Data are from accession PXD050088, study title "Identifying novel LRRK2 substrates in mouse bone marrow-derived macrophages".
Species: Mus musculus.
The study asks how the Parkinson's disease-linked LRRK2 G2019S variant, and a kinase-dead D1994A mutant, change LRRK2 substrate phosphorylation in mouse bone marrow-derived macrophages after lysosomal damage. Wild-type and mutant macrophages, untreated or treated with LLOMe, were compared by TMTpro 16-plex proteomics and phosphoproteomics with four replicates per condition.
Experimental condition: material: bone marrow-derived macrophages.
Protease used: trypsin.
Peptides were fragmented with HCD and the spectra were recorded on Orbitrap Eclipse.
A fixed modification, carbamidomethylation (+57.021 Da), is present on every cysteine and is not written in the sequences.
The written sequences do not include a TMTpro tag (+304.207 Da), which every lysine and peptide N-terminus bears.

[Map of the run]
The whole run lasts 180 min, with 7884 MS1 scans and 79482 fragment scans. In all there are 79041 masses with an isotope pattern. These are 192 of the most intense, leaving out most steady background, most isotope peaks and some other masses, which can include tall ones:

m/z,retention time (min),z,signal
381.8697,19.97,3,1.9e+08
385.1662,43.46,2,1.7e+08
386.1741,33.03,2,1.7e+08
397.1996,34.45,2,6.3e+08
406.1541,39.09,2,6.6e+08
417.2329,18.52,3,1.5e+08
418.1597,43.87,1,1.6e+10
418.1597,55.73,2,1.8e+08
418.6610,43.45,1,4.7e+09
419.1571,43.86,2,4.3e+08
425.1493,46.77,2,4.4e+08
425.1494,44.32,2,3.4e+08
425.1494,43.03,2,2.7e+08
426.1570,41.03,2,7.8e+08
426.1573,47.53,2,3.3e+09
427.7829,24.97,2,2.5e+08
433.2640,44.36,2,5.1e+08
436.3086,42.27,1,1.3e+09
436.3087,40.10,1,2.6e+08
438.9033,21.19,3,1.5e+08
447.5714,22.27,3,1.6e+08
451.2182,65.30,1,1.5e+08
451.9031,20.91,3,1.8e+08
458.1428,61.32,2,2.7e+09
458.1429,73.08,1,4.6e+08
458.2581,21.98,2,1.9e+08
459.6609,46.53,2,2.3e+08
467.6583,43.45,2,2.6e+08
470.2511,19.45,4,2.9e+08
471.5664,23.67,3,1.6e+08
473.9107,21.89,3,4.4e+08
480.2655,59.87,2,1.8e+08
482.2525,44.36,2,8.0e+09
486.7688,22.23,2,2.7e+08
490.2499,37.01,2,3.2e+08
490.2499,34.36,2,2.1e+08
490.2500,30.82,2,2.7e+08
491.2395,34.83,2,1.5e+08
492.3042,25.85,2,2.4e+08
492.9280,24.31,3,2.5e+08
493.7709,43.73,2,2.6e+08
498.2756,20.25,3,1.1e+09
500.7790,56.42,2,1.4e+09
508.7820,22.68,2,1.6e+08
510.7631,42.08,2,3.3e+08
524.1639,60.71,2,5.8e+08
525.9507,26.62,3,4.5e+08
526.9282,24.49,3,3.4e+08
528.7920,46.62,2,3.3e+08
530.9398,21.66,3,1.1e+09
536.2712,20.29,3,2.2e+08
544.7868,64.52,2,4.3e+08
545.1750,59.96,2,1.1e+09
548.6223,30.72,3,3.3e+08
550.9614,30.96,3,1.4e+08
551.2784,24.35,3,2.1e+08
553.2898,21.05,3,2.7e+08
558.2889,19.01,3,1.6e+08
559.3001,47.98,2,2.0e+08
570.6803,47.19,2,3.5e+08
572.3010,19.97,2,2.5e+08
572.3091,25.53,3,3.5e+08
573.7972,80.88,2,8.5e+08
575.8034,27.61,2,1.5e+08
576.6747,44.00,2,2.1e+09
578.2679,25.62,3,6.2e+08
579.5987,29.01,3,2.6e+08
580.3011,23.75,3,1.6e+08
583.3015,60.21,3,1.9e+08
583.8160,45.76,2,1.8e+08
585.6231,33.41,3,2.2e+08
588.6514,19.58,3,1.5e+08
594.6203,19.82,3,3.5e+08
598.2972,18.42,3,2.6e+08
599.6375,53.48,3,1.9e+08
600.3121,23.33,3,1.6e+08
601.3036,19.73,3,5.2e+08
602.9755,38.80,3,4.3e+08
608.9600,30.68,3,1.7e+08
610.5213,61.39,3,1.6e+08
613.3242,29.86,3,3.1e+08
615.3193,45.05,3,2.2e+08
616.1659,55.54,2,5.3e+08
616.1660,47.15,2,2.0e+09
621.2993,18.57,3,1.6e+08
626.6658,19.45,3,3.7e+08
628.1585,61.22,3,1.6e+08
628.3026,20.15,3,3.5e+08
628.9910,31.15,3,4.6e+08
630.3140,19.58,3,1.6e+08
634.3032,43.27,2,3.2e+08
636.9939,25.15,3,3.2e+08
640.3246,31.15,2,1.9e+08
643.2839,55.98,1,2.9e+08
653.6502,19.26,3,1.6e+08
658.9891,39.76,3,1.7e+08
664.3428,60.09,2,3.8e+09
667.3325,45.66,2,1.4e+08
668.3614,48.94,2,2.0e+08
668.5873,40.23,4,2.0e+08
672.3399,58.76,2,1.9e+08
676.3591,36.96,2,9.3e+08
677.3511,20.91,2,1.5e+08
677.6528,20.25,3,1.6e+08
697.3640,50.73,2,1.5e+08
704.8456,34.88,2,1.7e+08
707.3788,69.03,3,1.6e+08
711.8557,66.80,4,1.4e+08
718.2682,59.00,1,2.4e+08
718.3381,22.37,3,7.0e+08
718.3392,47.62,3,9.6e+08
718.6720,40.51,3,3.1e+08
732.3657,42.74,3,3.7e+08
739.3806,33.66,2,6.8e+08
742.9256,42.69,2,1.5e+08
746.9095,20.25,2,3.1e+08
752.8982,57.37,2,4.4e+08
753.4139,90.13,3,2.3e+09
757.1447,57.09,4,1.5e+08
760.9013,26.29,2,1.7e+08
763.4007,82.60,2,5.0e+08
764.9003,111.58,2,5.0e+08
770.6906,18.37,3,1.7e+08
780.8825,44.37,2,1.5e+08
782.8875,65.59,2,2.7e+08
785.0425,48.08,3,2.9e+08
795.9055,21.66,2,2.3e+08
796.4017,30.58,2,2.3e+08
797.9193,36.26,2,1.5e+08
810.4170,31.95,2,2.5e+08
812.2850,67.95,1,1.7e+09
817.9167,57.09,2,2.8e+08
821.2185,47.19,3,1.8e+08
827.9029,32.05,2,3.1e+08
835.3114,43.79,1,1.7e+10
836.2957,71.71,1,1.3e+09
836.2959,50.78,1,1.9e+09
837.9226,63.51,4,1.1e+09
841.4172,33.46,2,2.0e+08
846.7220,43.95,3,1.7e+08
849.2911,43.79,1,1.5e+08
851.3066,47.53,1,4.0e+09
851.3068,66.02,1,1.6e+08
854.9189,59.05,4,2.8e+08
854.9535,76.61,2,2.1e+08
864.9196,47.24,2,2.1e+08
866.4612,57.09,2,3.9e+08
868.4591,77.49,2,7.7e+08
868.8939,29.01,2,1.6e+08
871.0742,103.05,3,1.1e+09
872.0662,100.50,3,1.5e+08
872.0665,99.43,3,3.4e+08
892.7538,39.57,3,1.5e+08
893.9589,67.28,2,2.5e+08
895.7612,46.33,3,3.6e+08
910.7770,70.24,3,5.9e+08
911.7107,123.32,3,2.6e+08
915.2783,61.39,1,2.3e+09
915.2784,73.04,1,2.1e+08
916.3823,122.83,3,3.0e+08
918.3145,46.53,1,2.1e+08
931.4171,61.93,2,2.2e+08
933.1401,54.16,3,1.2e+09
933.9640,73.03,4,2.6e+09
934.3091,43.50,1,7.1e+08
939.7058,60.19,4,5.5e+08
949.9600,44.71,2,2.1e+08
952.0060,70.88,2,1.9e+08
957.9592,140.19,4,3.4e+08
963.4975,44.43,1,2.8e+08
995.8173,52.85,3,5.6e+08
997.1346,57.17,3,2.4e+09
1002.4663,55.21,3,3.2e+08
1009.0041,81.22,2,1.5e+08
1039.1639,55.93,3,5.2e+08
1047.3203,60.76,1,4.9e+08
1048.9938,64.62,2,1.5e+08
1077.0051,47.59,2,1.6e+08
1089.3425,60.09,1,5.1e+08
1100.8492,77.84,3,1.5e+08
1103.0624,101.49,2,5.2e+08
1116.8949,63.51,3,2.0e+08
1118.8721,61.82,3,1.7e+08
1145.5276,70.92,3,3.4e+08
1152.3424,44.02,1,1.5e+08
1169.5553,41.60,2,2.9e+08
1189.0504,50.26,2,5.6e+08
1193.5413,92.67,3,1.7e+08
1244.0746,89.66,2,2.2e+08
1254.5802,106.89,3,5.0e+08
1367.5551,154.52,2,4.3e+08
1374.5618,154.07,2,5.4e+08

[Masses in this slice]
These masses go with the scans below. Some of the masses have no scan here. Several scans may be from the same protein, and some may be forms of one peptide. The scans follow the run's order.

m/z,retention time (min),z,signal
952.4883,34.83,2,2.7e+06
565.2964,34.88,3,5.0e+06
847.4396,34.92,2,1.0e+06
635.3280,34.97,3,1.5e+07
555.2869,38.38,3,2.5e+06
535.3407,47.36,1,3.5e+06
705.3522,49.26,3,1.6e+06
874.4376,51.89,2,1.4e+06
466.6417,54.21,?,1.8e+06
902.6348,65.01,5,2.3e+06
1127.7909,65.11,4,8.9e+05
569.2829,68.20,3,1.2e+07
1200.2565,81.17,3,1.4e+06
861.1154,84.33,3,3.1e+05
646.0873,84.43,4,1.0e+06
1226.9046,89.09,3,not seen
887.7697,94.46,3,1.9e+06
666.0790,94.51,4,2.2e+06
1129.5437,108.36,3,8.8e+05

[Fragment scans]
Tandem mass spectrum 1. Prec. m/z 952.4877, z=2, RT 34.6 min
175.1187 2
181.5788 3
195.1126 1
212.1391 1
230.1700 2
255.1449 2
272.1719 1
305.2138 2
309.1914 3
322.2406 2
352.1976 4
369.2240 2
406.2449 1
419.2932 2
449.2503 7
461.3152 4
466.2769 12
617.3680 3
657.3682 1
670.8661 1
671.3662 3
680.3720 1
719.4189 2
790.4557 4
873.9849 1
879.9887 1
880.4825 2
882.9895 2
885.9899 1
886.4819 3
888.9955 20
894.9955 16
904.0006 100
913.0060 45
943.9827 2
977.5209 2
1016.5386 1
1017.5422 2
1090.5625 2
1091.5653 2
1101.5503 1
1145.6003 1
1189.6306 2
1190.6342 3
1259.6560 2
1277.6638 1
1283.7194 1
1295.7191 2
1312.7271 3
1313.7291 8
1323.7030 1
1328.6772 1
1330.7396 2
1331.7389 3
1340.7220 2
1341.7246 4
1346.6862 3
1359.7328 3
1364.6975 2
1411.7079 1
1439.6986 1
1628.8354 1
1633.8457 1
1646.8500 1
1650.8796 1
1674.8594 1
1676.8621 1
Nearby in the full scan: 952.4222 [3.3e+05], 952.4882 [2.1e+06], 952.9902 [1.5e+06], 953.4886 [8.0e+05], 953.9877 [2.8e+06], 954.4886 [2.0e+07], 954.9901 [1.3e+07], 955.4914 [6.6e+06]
Leading candidate: RSS[Phospho]VNGEAGPVPPPR (0.55) or RS[Phospho]SVNGEAGPVPPPR (0.45)
Protein: EH domain-binding protein 1-like protein 1 (Ehbp1l1, Q99MS7)
Fragment annotation, assuming the first: 175.1187 y1, 255.1449 y2-17, 272.1719 y2, 305.2138 intact tag, 352.1976 y3-17, 369.2240 y3, 449.2503 y4-17, 461.3152 b1, 466.2769 y4, 617.3680 b3-98, 670.8661 b11-98(2+), 719.4189 y7, 790.4557 y8, 943.9827 prec-17(2+), 1016.5386 b7-98, 1090.5625 y11, 1091.5653 y11 13C, 1189.6306 y12, 1340.7220 b11-98

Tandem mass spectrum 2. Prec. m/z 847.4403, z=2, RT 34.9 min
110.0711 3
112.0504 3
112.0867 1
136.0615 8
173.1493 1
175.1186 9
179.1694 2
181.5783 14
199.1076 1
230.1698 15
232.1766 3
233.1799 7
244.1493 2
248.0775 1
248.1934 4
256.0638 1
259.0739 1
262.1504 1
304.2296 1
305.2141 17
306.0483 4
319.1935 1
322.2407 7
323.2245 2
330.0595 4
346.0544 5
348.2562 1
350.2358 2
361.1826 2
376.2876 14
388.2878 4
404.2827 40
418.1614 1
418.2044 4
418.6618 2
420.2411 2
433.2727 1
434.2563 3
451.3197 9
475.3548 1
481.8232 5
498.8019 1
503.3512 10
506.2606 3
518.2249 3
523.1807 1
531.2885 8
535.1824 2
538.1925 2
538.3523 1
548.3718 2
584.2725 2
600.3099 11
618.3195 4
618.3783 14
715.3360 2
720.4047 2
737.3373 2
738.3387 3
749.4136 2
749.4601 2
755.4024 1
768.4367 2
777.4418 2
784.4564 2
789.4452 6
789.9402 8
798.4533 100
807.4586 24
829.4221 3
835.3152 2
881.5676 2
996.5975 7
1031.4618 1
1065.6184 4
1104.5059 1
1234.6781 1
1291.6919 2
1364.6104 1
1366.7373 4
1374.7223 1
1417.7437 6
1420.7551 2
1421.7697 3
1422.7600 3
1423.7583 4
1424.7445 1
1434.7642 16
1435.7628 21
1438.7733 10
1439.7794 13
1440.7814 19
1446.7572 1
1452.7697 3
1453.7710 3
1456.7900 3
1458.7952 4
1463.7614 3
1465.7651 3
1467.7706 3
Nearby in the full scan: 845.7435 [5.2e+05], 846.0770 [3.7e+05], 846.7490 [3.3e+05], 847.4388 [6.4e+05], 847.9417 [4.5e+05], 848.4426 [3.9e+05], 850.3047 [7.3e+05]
Leading candidate: GSKDS[Phospho]LGGER (0.99)
Protein: EH domain-binding protein 1-like protein 1 (Ehbp1l1, Q99MS7)
Fragment annotation: 112.0867 immonium R-17, 175.1186 y1, 305.2141 intact tag, 361.1826 y3, 418.2044 y4, 531.2885 y5, 600.3099 y6-98, 715.3360 y7-98, 798.4533 prec-98(2+), 881.5676 b3, 996.5975 b4, 1065.6184 b5-98, 1234.6781 y9-98

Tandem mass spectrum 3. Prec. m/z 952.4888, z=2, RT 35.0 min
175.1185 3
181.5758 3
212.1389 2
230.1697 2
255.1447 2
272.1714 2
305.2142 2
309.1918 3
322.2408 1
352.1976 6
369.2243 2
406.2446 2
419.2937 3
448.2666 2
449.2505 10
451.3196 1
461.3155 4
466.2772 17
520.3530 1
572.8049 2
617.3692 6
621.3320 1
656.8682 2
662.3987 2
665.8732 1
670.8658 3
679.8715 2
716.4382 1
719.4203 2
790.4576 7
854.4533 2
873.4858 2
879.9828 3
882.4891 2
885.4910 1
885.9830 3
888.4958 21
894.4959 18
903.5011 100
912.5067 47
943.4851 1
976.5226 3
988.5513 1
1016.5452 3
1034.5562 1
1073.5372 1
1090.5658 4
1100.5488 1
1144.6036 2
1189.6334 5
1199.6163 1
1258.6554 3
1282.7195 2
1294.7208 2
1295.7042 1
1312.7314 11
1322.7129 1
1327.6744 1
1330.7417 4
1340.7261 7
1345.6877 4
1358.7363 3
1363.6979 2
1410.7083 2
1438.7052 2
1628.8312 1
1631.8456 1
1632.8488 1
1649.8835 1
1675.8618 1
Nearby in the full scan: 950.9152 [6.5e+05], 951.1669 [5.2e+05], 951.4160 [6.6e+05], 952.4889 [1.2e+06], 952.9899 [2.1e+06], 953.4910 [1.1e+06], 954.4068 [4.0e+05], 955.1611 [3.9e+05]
Leading candidate: RSS[Phospho]VNGEAGPVPPPR (0.90) or RS[Phospho]SVNGEAGPVPPPR (0.10)
Protein: EH domain-binding protein 1-like protein 1 (Ehbp1l1, Q99MS7)
Fragment annotation, assuming the first: 175.1185 y1, 255.1447 y2-17, 272.1714 y2, 305.2142 intact tag, 352.1976 y3-17, 369.2243 y3, 448.2666 y4-18, 449.2505 y4-17, 461.3155 b1, 466.2772 y4, 520.3530 a2, 572.8049 b9-98(2+), 617.3692 b3-98, 621.3320 b10-98(2+), 662.3987 y6, 670.8658 b11-98(2+), 716.4382 b4-98, 719.4203 y7, 790.4576 y8, 903.5011 prec-98(2+), 943.4851 prec-18(2+), 976.5226 y10, 1016.5452 b7-98, 1073.5372 y11-17, 1090.5658 y11, 1144.6036 b9-98, 1189.6334 y12, 1258.6554 y13-98, 1340.7261 b11-98, 1345.6877 y14-98, 1410.7083 a11, 1438.7052 b11

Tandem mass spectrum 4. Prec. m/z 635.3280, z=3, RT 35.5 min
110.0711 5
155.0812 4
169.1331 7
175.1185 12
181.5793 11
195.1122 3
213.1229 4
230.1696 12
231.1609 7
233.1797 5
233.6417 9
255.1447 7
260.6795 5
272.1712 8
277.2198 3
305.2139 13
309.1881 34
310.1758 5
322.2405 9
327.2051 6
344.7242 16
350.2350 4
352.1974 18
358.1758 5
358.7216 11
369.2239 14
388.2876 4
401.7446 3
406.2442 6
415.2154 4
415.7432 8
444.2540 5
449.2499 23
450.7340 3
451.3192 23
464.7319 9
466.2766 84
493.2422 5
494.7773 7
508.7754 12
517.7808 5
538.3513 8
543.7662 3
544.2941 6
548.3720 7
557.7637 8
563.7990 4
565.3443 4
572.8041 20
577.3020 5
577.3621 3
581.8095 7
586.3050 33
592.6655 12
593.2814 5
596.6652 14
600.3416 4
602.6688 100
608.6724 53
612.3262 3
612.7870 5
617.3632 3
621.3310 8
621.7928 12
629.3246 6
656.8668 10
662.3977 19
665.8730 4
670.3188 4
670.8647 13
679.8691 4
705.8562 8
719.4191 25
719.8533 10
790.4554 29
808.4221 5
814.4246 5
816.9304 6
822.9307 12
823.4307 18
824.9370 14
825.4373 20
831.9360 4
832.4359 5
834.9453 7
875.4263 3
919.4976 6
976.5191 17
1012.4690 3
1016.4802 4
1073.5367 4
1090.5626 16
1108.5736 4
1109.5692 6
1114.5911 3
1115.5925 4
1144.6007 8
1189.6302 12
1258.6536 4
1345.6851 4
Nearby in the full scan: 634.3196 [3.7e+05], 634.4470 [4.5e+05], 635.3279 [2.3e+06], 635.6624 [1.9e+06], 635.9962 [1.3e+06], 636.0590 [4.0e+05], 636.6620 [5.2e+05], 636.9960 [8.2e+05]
Same neutral mass as scan 3, in a different charge state and at about the same time. Shared peaks include scan 3's y3, y4, y6, y7, y8, y10, y11 and y12.
Leading candidate: RSS[Phospho]VNGEAGPVPPPR (0.80) or RS[Phospho]SVNGEAGPVPPPR (0.15)
Protein: EH domain-binding protein 1-like protein 1 (Ehbp1l1, Q99MS7)
Fragment annotation, assuming the first: 155.0812 internal GP, 175.1185 y1, 195.1122 internal PP, 231.1609 b1(2+), 233.6417 y4(2+), 255.1447 y2-17, 272.1712 y2, 305.2139 intact tag, 309.1881 b3-98(2+), 352.1974 y3-17, 358.1758 b3(2+), 358.7216 b4-98(2+), 369.2239 y3, 415.7432 b5-98(2+), 444.2540 b6-98(2+), 449.2499 y4-17, 464.7319 b5(2+), 466.2766 y4, 493.2422 b6(2+), 508.7754 b7-98(2+), 544.2941 b8-98(2+), 557.7637 b7(2+), 565.3443 y5, 572.8041 b9-98(2+), 593.2814 b8(2+), 602.6688 prec-98(3+), 612.7870 b9-18(2+), 617.3632 b3-98, 621.3310 b10-98(2+), 621.7928 b9(2+), 629.3246 prec-18(3+), 662.3977 y6, 670.3188 b10(2+), 670.8647 b11-98(2+), 719.4191 y7, 719.8533 b11(2+), 790.4554 y8, 919.4976 y9, 976.5191 y10, 1073.5367 y11-17, 1090.5626 y11, 1144.6007 b9-98, 1189.6302 y12, 1258.6536 y13-98, 1345.6851 y14-98

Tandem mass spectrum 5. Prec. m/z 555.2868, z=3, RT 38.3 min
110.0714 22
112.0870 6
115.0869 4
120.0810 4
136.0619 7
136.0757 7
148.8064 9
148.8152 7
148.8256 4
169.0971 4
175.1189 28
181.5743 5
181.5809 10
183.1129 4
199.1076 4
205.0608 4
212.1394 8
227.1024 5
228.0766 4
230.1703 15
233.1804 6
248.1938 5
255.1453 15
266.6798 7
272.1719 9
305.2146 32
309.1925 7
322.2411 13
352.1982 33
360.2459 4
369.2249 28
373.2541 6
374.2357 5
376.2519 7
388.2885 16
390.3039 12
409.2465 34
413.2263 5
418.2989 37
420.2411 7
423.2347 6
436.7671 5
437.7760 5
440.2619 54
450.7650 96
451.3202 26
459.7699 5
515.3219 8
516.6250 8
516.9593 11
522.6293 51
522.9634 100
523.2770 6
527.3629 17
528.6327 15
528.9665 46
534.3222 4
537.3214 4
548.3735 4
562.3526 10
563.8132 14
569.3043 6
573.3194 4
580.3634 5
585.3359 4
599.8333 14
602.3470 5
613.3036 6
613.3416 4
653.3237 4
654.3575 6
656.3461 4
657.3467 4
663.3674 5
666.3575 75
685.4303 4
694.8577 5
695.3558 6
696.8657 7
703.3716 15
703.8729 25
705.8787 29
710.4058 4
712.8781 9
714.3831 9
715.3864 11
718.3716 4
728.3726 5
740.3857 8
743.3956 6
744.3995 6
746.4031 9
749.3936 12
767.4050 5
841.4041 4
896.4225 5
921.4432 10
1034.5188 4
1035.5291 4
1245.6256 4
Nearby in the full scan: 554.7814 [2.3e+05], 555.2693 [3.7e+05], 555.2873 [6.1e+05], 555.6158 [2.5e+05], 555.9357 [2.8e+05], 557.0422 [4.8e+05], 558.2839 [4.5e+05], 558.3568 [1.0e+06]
Leading candidate: ARLGDT[Phospho]PEAPPR (0.99)
Protein: EH domain-binding protein 1-like protein 1 (Ehbp1l1, Q99MS7)
Fragment annotation: 112.0870 immonium R-17, 175.1189 y1, 255.1453 y2-17, 266.6798 b2(2+), 272.1719 y2, 305.2146 intact tag, 352.1982 y3-17, 369.2249 y3, 376.2519 b1, 409.2465 b5(2+), 423.2347 y4-17, 440.2619 y4, 450.7650 b6-98(2+), 515.3219 b2-17, 522.6293 prec-98(3+), 563.8132 b8-98(2+), 569.3043 y5, 666.3575 y6, 685.4303 b4-17, 749.3936 y7-98, 921.4432 y9-98, 1034.5188 y10-98, 1035.5291 y10-98 13C

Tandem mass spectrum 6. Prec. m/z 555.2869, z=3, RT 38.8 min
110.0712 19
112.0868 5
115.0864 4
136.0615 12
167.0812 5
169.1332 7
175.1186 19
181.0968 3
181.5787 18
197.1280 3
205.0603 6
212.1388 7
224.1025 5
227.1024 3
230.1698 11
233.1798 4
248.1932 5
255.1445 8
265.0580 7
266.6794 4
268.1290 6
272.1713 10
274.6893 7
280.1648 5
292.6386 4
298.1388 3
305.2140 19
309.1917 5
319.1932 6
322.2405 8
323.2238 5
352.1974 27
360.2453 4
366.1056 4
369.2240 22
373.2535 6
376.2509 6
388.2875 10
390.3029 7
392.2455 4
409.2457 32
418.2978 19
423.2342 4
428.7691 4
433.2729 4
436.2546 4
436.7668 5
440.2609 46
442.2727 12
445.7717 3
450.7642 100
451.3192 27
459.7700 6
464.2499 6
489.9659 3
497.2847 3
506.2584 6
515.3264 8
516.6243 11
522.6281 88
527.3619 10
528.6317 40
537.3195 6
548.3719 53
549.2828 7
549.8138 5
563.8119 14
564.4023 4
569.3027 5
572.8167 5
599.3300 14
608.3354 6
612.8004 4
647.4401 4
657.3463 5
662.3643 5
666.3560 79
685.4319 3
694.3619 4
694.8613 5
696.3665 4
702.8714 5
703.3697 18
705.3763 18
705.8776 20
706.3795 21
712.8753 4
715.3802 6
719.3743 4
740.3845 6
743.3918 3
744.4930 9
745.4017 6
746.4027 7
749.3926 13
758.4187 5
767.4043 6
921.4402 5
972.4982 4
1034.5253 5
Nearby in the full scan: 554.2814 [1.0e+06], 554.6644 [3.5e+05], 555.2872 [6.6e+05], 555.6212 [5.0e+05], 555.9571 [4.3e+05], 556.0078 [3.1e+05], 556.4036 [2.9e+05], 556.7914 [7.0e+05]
Same precursor as scan 5 and at about the same time. The peaks in common include that scan's b2(2+), b5(2+), y1, y2, y3, y4, y5 and y6.
Leading candidate: ARLGDT[Phospho]PEAPPR (0.99)
Protein: EH domain-binding protein 1-like protein 1 (Ehbp1l1, Q99MS7)
Fragment annotation: 112.0868 immonium R-17, 175.1186 y1, 227.1024 internal PE, 255.1445 y2-17, 266.6794 b2(2+), 272.1713 y2, 298.1388 internal PEA, 305.2140 intact tag, 323.2238 b3(2+), 352.1974 y3-17, 369.2240 y3, 376.2509 b1, 409.2457 b5(2+), 423.2342 y4-17, 440.2609 y4, 450.7642 b6-98(2+), 515.3264 b2-17, 522.6281 prec-98(3+), 549.2828 prec-18(3+), 563.8119 b8-98(2+), 569.3027 y5, 599.3300 b9-98(2+), 612.8004 b8(2+), 666.3560 y6, 685.4319 b4-17, 749.3926 y7-98, 921.4402 y9-98, 1034.5253 y10-98

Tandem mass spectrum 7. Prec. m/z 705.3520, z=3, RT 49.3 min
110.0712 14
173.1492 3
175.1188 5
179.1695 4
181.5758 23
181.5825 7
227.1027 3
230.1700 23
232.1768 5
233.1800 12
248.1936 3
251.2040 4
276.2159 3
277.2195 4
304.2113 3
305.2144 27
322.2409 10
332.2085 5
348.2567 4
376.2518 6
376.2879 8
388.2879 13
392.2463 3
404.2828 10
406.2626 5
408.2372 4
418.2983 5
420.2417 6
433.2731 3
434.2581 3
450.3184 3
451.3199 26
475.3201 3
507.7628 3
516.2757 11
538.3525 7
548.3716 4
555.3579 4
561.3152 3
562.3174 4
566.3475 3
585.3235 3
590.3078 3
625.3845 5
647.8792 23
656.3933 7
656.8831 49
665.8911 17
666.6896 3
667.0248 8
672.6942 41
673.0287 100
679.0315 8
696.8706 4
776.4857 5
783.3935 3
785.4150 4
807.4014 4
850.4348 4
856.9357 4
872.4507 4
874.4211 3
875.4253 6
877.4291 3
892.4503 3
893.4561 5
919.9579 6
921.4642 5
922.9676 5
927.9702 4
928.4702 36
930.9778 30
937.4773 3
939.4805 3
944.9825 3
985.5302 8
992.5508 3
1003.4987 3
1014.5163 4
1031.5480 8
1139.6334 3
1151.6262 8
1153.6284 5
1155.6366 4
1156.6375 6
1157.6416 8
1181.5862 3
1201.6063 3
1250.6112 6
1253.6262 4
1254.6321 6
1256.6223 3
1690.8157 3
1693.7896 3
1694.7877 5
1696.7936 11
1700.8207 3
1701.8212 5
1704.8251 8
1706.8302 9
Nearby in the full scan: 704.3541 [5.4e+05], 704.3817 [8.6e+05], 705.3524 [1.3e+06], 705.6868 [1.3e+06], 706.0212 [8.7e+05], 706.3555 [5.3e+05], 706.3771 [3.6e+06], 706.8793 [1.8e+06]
Leading candidate: VAS[Phospho]RDTDLSCSSK (0.98)
Protein: EH domain-binding protein 1-like protein 1 (Ehbp1l1, Q99MS7)
Fragment annotation: 305.2144 intact tag, 376.2879 a1, 404.2828 b1, 408.2372 b5-98(2+), 451.3199 y1, 475.3201 b2, 516.2757 b7-98(2+), 538.3525 y2, 625.3845 y3, 672.6942 prec-98(3+), 785.4150 y4, 872.4507 y5, 985.5302 y6, 1031.5480 b7-98, 1201.6063 y8

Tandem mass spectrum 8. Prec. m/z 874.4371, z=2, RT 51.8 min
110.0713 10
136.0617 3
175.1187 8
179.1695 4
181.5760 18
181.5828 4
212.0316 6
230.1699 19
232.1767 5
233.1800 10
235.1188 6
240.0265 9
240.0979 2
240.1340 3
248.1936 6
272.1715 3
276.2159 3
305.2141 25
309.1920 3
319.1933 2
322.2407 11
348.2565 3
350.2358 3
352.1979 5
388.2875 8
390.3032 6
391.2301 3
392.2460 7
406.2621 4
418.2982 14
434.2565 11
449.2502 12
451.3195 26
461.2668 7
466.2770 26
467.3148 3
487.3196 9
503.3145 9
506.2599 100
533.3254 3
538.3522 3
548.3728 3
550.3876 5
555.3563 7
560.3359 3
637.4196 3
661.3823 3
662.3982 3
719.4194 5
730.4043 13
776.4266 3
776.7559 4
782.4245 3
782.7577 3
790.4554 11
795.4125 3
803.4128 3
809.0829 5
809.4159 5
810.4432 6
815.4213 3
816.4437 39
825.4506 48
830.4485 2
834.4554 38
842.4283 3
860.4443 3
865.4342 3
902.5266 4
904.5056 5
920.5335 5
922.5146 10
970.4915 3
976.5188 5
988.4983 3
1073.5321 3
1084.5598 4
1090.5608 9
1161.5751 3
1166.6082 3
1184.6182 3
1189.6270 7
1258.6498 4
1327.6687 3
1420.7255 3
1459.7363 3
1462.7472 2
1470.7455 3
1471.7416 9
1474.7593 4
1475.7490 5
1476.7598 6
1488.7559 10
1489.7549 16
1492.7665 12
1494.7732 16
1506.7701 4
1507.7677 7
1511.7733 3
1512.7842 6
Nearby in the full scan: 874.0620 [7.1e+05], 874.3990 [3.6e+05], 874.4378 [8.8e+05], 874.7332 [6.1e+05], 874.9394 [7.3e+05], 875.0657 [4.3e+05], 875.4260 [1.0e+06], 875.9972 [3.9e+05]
Compared with scan 3, the neutral mass is about 156.10 Da lighter. Shared peaks include that scan's y2, y4, y6, y7, y8, y10, y11 and y12.
Leading candidate: SS[Phospho]VNGEAGPVPPPR (0.98)
Protein: EH domain-binding protein 1-like protein 1 (Ehbp1l1, Q99MS7)
Fragment annotation: 175.1187 y1, 272.1715 y2, 305.2141 intact tag, 352.1979 y3-17, 392.2460 b1, 449.2502 y4-17, 461.2668 b2-98, 466.2770 y4, 560.3359 b3-98, 662.3982 y6, 719.4194 y7, 790.4554 y8, 825.4506 prec-98(2+), 860.4443 b6-98, 865.4342 prec-18(2+), 976.5188 y10, 988.4983 b8-98, 1073.5321 y11-17, 1090.5608 y11, 1184.6182 b10-98, 1189.6270 y12, 1258.6498 y13-98

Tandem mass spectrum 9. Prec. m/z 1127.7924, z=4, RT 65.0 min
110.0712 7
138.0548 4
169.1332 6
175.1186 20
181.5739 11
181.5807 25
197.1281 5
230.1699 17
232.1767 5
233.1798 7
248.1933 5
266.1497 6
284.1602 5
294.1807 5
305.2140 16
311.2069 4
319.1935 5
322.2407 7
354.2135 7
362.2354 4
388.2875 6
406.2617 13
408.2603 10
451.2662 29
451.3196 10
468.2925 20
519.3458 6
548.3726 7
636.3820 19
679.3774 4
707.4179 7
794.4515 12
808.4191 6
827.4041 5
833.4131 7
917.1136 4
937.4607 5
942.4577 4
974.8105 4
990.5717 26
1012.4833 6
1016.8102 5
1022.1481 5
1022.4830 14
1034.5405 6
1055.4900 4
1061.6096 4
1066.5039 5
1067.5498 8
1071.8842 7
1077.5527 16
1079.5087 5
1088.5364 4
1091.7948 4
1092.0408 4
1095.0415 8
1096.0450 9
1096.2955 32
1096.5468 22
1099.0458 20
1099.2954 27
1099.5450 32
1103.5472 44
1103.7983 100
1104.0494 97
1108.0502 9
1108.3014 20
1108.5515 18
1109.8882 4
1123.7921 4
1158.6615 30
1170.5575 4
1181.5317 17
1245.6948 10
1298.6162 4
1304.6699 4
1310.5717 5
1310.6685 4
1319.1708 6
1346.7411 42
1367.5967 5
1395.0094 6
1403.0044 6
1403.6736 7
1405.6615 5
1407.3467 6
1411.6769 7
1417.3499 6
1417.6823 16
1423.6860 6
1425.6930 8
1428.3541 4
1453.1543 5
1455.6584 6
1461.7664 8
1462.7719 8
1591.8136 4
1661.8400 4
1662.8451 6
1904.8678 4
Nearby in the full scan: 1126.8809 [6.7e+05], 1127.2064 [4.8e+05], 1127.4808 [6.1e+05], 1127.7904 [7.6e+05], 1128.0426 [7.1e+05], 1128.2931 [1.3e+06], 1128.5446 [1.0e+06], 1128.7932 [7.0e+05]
Leading candidate: TLCEEEDEGHIRPQQAAARPSS[Phospho]AEDTSPAPVSAPAPPVR (0.60) or TLCEEEDEGHIRPQQAAARPS[Phospho]SAEDTSPAPVSAPAPPVR (0.40)
Protein: EH domain-binding protein 1-like protein 1 (Ehbp1l1, Q99MS7)
Fragment annotation, assuming the first: 110.0712 immonium H, 175.1186 y1, 266.1497 internal PAP, 284.1602 internal PVS, 294.1807 internal PPV, 305.2140 intact tag, 354.2135 y7(2+), 406.2617 b1, 451.2662 y4-17, 468.2925 y4, 519.3458 b2, 636.3820 y6, 679.3774 b3, 707.4179 y7, 794.4515 y8, 808.4191 b4, 937.4607 b5, 990.5717 y10, 1055.4900 b15-17(2+), 1061.6096 y11, 1066.5039 b6, 1109.8882 y32(3+), 1158.6615 y12, 1170.5575 b18(2+), 1181.5317 b7, 1245.6948 y13, 1310.5717 b8, 1319.1708 y27-98(2+), 1346.7411 y14, 1367.5967 b9, 1461.7664 y15, 1462.7719 y15 13C, 1661.8400 y17, 1662.8451 y17 13C

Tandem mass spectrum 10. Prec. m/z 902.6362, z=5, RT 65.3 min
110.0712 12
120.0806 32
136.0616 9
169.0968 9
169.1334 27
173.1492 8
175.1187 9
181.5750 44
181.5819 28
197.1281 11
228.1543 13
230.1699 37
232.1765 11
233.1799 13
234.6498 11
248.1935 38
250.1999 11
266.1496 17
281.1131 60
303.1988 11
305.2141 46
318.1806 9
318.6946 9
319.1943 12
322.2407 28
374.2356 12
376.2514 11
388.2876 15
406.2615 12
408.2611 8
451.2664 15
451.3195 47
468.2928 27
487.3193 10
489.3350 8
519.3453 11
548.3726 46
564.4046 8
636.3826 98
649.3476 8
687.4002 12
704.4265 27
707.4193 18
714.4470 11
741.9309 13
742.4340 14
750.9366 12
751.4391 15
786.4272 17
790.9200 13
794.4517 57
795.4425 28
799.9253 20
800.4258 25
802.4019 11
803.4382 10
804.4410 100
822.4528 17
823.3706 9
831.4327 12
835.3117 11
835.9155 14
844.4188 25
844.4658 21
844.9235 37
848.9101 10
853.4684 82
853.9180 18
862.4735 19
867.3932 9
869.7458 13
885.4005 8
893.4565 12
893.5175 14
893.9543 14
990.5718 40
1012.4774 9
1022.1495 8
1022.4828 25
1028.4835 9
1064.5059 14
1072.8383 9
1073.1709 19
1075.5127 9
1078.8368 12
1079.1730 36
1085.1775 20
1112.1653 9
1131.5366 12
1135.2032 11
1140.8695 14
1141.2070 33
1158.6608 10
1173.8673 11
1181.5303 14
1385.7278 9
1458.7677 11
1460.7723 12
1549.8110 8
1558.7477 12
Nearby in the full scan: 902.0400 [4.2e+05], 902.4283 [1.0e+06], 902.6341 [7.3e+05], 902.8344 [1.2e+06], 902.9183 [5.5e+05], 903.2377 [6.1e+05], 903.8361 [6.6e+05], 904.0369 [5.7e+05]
Leading candidate: TLCEEEDEGHIRPQQAAARPSSAEDTS[Phospho]PAPVSAPAPPVR via the M+1 peak (0.55) or TLCEEEDEGHIRPQQAAARPSS[Phospho]AEDTSPAPVSAPAPPVR via the M+1 peak (0.15) or TLCEEEDEGHIRPQQAAARPS[Phospho]SAEDTSPAPVSAPAPPVR via the M+1 peak (0.15) or TLCEEEDEGHIRPQQAAARPSSAEDT[Phospho]SPAPVSAPAPPVR via the M+1 peak (0.10)
Protein: EH domain-binding protein 1-like protein 1 (Ehbp1l1, Q99MS7)
Fragment annotation, assuming the first: 110.0712 immonium H, 175.1187 y1, 234.6498 y4(2+), 305.2141 intact tag, 318.6946 y6(2+), 319.1943 y6(2+) 13C, 406.2615 b1, 451.2664 y4-17, 468.2928 y4, 519.3453 b2, 636.3826 y6, 707.4193 y7, 794.4517 y8, 893.5175 y9, 990.5718 y10, 1158.6608 y12, 1181.5303 b7

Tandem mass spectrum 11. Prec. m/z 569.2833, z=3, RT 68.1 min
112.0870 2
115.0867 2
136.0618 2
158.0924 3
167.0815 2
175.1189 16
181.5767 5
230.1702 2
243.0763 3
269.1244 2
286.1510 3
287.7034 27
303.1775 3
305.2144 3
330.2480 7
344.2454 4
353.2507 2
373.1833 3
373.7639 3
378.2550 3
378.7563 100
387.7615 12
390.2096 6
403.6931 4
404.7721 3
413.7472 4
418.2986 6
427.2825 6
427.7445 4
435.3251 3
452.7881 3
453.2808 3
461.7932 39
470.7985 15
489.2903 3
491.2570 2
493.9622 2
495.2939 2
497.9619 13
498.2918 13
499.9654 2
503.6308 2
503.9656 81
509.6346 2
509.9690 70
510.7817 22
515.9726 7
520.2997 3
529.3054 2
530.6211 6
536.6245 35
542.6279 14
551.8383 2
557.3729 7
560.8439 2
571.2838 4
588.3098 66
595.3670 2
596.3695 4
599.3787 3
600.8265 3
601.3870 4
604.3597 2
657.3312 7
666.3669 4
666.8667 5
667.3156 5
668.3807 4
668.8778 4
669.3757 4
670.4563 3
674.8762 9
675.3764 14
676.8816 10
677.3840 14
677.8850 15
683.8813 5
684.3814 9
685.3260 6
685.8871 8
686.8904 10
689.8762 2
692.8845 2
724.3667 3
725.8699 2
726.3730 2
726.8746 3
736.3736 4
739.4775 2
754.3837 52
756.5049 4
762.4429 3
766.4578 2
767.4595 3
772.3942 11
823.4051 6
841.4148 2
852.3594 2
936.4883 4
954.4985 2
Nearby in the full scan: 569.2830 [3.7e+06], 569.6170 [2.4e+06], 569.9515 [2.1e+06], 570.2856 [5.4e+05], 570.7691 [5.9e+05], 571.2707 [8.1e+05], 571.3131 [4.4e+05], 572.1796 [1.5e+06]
Leading candidate: LRLS[Phospho]PS[Phospho]PTSQR (0.99)
Protein: Prelamin-A/C (Lmna, P48678)
Fragment annotation: 112.0870 immonium R-17, 158.0924 y1-17, 175.1189 y1, 286.1510 y2-17, 287.7034 b2(2+), 303.1775 y2, 305.2144 intact tag, 344.2454 b3(2+), 373.1833 y3-17, 378.7563 b4-98(2+), 390.2096 y3, 418.2986 b1, 427.2825 b5-98(2+), 427.7445 b4(2+), 491.2570 y4, 510.7817 b6-98(2+), 536.6245 prec-98(3+), 557.3729 b2-17, 571.2838 y5-17, 588.3098 y5, 657.3312 y6-98, 670.4563 b3-17, 754.3837 y7-98, 756.5049 b4-98, 852.3594 y7

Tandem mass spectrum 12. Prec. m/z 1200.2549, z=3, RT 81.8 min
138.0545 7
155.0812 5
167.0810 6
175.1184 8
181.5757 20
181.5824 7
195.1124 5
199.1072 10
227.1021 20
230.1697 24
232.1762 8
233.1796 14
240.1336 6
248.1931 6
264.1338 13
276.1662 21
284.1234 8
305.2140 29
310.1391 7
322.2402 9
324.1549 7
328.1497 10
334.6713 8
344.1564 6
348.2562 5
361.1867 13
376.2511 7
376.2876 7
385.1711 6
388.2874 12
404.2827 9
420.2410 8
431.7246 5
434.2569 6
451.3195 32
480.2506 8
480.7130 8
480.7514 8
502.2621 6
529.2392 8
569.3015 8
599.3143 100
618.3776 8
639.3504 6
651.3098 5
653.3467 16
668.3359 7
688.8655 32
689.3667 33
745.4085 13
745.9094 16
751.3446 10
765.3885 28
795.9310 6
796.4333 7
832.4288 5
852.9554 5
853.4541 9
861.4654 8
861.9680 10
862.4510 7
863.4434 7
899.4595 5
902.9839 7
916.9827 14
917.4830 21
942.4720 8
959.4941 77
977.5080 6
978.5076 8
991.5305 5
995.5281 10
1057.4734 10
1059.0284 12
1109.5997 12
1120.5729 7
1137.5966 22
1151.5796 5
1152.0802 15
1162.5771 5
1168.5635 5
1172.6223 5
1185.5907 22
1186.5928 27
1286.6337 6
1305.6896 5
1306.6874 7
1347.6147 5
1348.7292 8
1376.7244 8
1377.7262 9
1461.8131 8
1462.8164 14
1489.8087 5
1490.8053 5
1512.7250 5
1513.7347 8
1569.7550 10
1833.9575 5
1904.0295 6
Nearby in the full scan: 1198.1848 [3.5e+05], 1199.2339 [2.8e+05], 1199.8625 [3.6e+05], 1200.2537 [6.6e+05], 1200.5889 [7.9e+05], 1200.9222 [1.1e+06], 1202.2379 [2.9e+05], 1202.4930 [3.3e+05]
Leading candidate: AFRGQGSEPAAITGGQVGPETPEPPPS[Phospho]PPETR (0.99)
Protein: EH domain-binding protein 1-like protein 1 (Ehbp1l1, Q99MS7)
Fragment annotation: 155.0812 internal GP, 175.1184 y1, 195.1124 internal PP, 199.1072 internal TP, 227.1021 internal EP, 240.1336 internal PAA, 276.1662 y2, 284.1234 internal GPE, 305.2140 intact tag, 310.1391 internal PET-18, 324.1549 internal PEP, 328.1497 internal PET, 334.6713 y6-98(2+), 344.1564 internal TGGQ, 348.2562 a1, 376.2511 b1, 385.1711 internal SEPA, 431.7246 y8-98(2+), 480.2506 y9-98(2+), 480.7130 y8(2+), 480.7514 y9-98(2+) 13C, 502.2621 y4, 529.2392 y9(2+), 569.3015 b8(2+), 599.3143 y5, 653.3467 b10(2+), 668.3359 y6-98, 688.8655 b11(2+), 689.3667 b11(2+) 13C, 745.4085 b12(2+), 745.9094 b12(2+) 13C, 765.3885 y7-98, 795.9310 b13(2+), 796.4333 b13(2+) 13C, 852.9554 b15(2+), 853.4541 b15(2+) 13C, 916.9827 b16(2+), 917.4830 b16(2+) 13C, 959.4941 y9-98, 991.5305 b7-17, 1057.4734 y9, 1109.5997 a8, 1120.5729 b8-17, 1137.5966 b8, 1185.5907 y11-98, 1186.5928 y11-98 13C, 1286.6337 y12-98, 1305.6896 b10, 1306.6874 b10 13C, 1348.7292 a11, 1376.7244 b11, 1377.7262 b11 13C, 1461.8131 a12, 1462.8164 a12 13C, 1489.8087 b12, 1490.8053 b12 13C, 1512.7250 y14-98, 1513.7347 y14-98 13C, 1569.7550 y15-98

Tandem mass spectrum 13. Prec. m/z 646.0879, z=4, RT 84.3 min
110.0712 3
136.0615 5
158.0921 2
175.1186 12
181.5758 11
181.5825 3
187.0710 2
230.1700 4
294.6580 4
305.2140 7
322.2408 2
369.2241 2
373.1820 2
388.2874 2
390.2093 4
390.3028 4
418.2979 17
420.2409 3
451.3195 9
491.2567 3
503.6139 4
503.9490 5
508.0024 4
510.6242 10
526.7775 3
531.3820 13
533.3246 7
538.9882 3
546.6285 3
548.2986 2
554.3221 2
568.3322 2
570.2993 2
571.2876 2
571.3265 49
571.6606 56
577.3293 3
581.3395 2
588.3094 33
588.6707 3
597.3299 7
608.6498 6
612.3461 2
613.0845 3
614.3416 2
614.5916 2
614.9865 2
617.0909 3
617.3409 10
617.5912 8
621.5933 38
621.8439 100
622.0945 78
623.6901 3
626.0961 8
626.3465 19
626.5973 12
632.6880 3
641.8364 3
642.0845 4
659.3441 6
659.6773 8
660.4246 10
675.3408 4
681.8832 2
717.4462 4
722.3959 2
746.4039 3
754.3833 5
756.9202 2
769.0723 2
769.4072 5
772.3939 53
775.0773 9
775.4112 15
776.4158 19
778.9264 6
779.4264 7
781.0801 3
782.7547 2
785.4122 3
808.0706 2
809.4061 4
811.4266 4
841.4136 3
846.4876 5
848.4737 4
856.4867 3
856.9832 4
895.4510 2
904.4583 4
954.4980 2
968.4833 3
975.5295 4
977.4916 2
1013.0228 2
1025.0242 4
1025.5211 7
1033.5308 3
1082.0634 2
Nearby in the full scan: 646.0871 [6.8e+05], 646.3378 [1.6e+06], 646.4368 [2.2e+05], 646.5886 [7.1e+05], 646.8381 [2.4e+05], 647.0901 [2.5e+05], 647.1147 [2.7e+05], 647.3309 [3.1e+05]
Relative to scan 11, this peptide measures about 875.49 Da heavier. Shared peaks include that scan's b1, y1, y3, y4 and y5.
Leading candidate: LLEGEEERLRLS[Phospho]PSPTSQR (0.99)
Protein: Prelamin-A/C (Lmna, P48678)
Fragment annotation: 158.0921 y1-17, 175.1186 y1, 187.0710 internal EG, 294.6580 y5(2+), 305.2140 intact tag, 373.1820 y3-17, 390.2093 y3, 390.3028 a1, 418.2979 b1, 491.2567 y4, 510.6242 b10(3+), 531.3820 b2, 570.2993 y5-18, 571.2876 y5-17, 588.3094 y5, 612.3461 y11-98(2+), 621.5933 prec-98(4+), 621.8439 prec-98(4+) 13C, 622.0945 prec-98(4+) 13C2, 641.8364 prec-17(4+), 642.0845 prec-17(4+) 13C, 660.4246 b3, 675.3408 y6, 717.4462 b4, 754.3833 y7-18, 756.9202 b10-17(2+), 772.3939 y7, 841.4136 y8-98, 846.4876 b5, 856.4867 b12-98(2+), 856.9832 b12-98(2+) 13C, 954.4980 y9-98, 975.5295 b6, 1033.5308 y18-98(2+)

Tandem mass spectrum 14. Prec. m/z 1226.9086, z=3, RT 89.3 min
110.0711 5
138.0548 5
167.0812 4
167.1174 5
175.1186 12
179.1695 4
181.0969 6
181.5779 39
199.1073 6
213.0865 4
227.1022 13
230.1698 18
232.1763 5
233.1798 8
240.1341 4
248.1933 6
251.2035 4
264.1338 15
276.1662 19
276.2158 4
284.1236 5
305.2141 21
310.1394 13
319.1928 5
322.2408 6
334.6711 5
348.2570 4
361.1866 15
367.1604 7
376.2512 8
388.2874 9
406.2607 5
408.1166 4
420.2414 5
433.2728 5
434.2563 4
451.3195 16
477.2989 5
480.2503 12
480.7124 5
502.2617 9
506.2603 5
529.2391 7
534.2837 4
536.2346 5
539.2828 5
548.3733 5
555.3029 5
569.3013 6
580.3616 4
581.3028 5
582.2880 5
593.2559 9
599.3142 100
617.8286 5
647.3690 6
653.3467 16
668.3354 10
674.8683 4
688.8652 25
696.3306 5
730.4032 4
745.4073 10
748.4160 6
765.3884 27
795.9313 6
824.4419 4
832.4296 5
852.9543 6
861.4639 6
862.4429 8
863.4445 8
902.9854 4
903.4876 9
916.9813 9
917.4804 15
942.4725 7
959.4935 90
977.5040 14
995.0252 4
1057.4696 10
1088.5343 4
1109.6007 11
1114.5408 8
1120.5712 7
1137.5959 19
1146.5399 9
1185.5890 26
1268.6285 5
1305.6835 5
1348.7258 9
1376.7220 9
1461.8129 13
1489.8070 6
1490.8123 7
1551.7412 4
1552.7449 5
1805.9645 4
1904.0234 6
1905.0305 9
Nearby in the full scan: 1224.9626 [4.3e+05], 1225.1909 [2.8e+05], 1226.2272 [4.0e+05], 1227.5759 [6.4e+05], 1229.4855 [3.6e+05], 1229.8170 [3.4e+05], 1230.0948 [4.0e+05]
Compared with scan 12, this peptide measures about 79.96 Da heavier. Shared peaks include scan 12's b16(2+), y1, y2, y4, y5, y8(2+), y9 and y9(2+).
Leading candidate: AFRGQGSEPAAITGGQVGPET[Phospho]PEPPPS[Phospho]PPETR (0.99)
Protein: EH domain-binding protein 1-like protein 1 (Ehbp1l1, Q99MS7)
Fragment annotation: 175.1186 y1, 199.1073 internal EP-28, 227.1022 internal EP, 240.1341 internal PAA, 276.1662 y2, 284.1236 internal GPE, 305.2141 intact tag, 334.6711 y6-98(2+), 348.2570 a1, 376.2512 b1, 408.1166 internal PET[Phospho], 480.2503 y9-98(2+), 480.7124 y8(2+), 502.2617 y4, 529.2391 y9(2+), 569.3013 b8(2+), 581.3028 y5-18, 582.2880 y5-17, 599.3142 y5, 617.8286 b9(2+), 653.3467 b10(2+), 668.3354 y6-98, 688.8652 b11(2+), 745.4073 b12(2+), 765.3884 y7-98, 795.9313 b13(2+), 824.4419 b14(2+), 852.9543 b15(2+), 862.4429 y8-98, 863.4445 y8-98 13C, 916.9813 b16(2+), 917.4804 b16(2+) 13C, 959.4935 y9-98, 995.0252 b18(2+), 1057.4696 y9, 1088.5343 y10-98, 1109.6007 a8, 1120.5712 b8-17, 1137.5959 b8, 1185.5890 y11-98, 1305.6835 b10, 1348.7258 a11, 1376.7220 b11, 1461.8129 a12, 1489.8070 b12, 1490.8123 b12 13C

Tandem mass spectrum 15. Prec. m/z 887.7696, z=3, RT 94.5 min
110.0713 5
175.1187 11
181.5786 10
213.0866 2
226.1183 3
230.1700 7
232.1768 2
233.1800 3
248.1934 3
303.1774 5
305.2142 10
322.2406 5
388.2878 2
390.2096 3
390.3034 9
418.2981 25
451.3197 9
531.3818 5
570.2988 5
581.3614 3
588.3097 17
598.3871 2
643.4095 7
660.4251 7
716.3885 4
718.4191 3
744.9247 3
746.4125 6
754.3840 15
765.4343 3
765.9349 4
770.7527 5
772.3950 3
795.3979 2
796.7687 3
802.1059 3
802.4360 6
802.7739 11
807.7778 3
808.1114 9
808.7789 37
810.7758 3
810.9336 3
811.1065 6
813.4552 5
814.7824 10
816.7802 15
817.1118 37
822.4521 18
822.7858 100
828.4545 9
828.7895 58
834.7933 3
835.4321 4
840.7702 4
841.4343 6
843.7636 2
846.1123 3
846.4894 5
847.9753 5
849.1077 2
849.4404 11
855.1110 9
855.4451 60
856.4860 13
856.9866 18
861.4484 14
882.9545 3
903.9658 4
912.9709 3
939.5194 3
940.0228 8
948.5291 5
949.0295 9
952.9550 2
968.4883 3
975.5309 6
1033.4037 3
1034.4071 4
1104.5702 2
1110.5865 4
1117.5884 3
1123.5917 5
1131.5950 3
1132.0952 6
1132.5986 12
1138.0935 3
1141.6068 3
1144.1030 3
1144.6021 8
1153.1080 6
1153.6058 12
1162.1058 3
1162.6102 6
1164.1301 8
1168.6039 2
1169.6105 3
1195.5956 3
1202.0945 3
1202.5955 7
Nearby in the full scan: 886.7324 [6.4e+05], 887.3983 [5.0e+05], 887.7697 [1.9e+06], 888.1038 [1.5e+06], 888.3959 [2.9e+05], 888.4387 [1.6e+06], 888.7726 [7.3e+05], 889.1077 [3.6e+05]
Relative to scan 13, this peptide measures about 79.96 Da heavier. Recurring here: that scan's b1, b2, b3, b5, b6, y1, y3 and y5.
Leading candidate: LLEGEEERLRLS[Phospho]PS[Phospho]PTSQR (0.95)
Protein: Prelamin-A/C (Lmna, P48678)
Fragment annotation: 175.1187 y1, 303.1774 y2, 305.2142 intact tag, 390.2096 y3, 390.3034 a1, 418.2981 b1, 531.3818 b2, 570.2988 y5-18, 588.3097 y5, 660.4251 b3, 754.3840 y7-98, 765.4343 b10(2+), 765.9349 b10(2+) 13C, 813.4552 b11-17(2+), 846.4894 b5, 855.1110 prec-98(3+), 856.4860 b12-98(2+), 856.9866 b12-98(2+) 13C, 975.5309 b6, 1104.5702 b7

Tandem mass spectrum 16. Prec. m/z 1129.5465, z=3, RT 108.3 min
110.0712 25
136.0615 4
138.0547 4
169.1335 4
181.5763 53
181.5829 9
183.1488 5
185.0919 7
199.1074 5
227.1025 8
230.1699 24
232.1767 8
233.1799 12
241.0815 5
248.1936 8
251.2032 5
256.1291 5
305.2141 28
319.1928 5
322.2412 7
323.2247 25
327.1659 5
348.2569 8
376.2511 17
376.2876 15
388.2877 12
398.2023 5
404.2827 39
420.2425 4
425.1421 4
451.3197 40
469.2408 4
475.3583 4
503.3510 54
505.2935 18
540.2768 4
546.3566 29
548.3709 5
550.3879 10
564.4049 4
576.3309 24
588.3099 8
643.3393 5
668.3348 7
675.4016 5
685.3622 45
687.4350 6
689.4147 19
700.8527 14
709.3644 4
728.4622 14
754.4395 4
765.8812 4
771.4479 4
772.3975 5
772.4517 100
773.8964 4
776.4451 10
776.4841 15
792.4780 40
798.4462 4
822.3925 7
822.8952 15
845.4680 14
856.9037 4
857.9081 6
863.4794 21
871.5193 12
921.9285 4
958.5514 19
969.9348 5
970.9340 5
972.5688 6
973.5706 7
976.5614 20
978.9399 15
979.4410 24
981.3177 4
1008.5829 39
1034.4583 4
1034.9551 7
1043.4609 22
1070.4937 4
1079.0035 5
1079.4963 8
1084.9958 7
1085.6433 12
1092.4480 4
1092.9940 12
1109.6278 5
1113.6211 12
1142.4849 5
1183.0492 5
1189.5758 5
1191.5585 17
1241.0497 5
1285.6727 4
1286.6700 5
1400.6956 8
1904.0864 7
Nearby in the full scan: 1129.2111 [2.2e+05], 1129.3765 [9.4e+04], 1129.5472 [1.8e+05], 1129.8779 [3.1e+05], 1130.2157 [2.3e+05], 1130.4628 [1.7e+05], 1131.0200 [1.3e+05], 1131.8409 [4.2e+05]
Leading candidate: none found

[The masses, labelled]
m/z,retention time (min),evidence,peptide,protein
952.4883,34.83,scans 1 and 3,RSS[Phospho]VNGEAGPVPPPR (site uncertain),Ehbp1l1
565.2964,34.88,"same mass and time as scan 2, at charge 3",GSKDS[Phospho]LGGER,Ehbp1l1
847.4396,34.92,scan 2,GSKDS[Phospho]LGGER,Ehbp1l1
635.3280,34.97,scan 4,RSS[Phospho]VNGEAGPVPPPR (site uncertain),Ehbp1l1
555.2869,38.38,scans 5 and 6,ARLGDT[Phospho]PEAPPR,Ehbp1l1
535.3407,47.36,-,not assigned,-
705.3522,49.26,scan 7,VAS[Phospho]RDTDLSCSSK,Ehbp1l1
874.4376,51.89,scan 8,SS[Phospho]VNGEAGPVPPPR,Ehbp1l1
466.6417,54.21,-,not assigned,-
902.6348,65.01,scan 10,TLCEEEDEGHIRPQQAAARPSSAEDTS[Phospho]PAPVSAPAPPVR via the M+1 peak (site uncertain),Ehbp1l1
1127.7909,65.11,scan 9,TLCEEEDEGHIRPQQAAARPSS[Phospho]AEDTSPAPVSAPAPPVR (site uncertain),Ehbp1l1
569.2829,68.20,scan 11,LRLS[Phospho]PS[Phospho]PTSQR,Lmna
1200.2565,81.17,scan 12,AFRGQGSEPAAITGGQVGPETPEPPPS[Phospho]PPETR,Ehbp1l1
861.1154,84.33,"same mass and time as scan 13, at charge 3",LLEGEEERLRLS[Phospho]PSPTSQR,Lmna
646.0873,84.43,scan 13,LLEGEEERLRLS[Phospho]PSPTSQR,Lmna
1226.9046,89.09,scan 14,AFRGQGSEPAAITGGQVGPET[Phospho]PEPPPS[Phospho]PPETR,Ehbp1l1
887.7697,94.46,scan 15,LLEGEEERLRLS[Phospho]PS[Phospho]PTSQR,Lmna
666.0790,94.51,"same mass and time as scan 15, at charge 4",LLEGEEERLRLS[Phospho]PS[Phospho]PTSQR,Lmna
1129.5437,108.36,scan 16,not assigned,-

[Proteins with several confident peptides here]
- Scans 1, 2, 3, 4, 5, 6, 7, 8, 9, 10, 12 and 14: 7 peptides of EH domain-binding protein 1-like protein 1 (Ehbp1l1, Q99MS7). These scans cover residues 219-289, 366-375, 443-454, 1381-1393 and 1442-1456 of its 1716 residues.
- Scans 11, 13 and 15: 2 peptides of Prelamin-A/C (Lmna, P48678). These scans cover residues 379-397 of its 665 residues.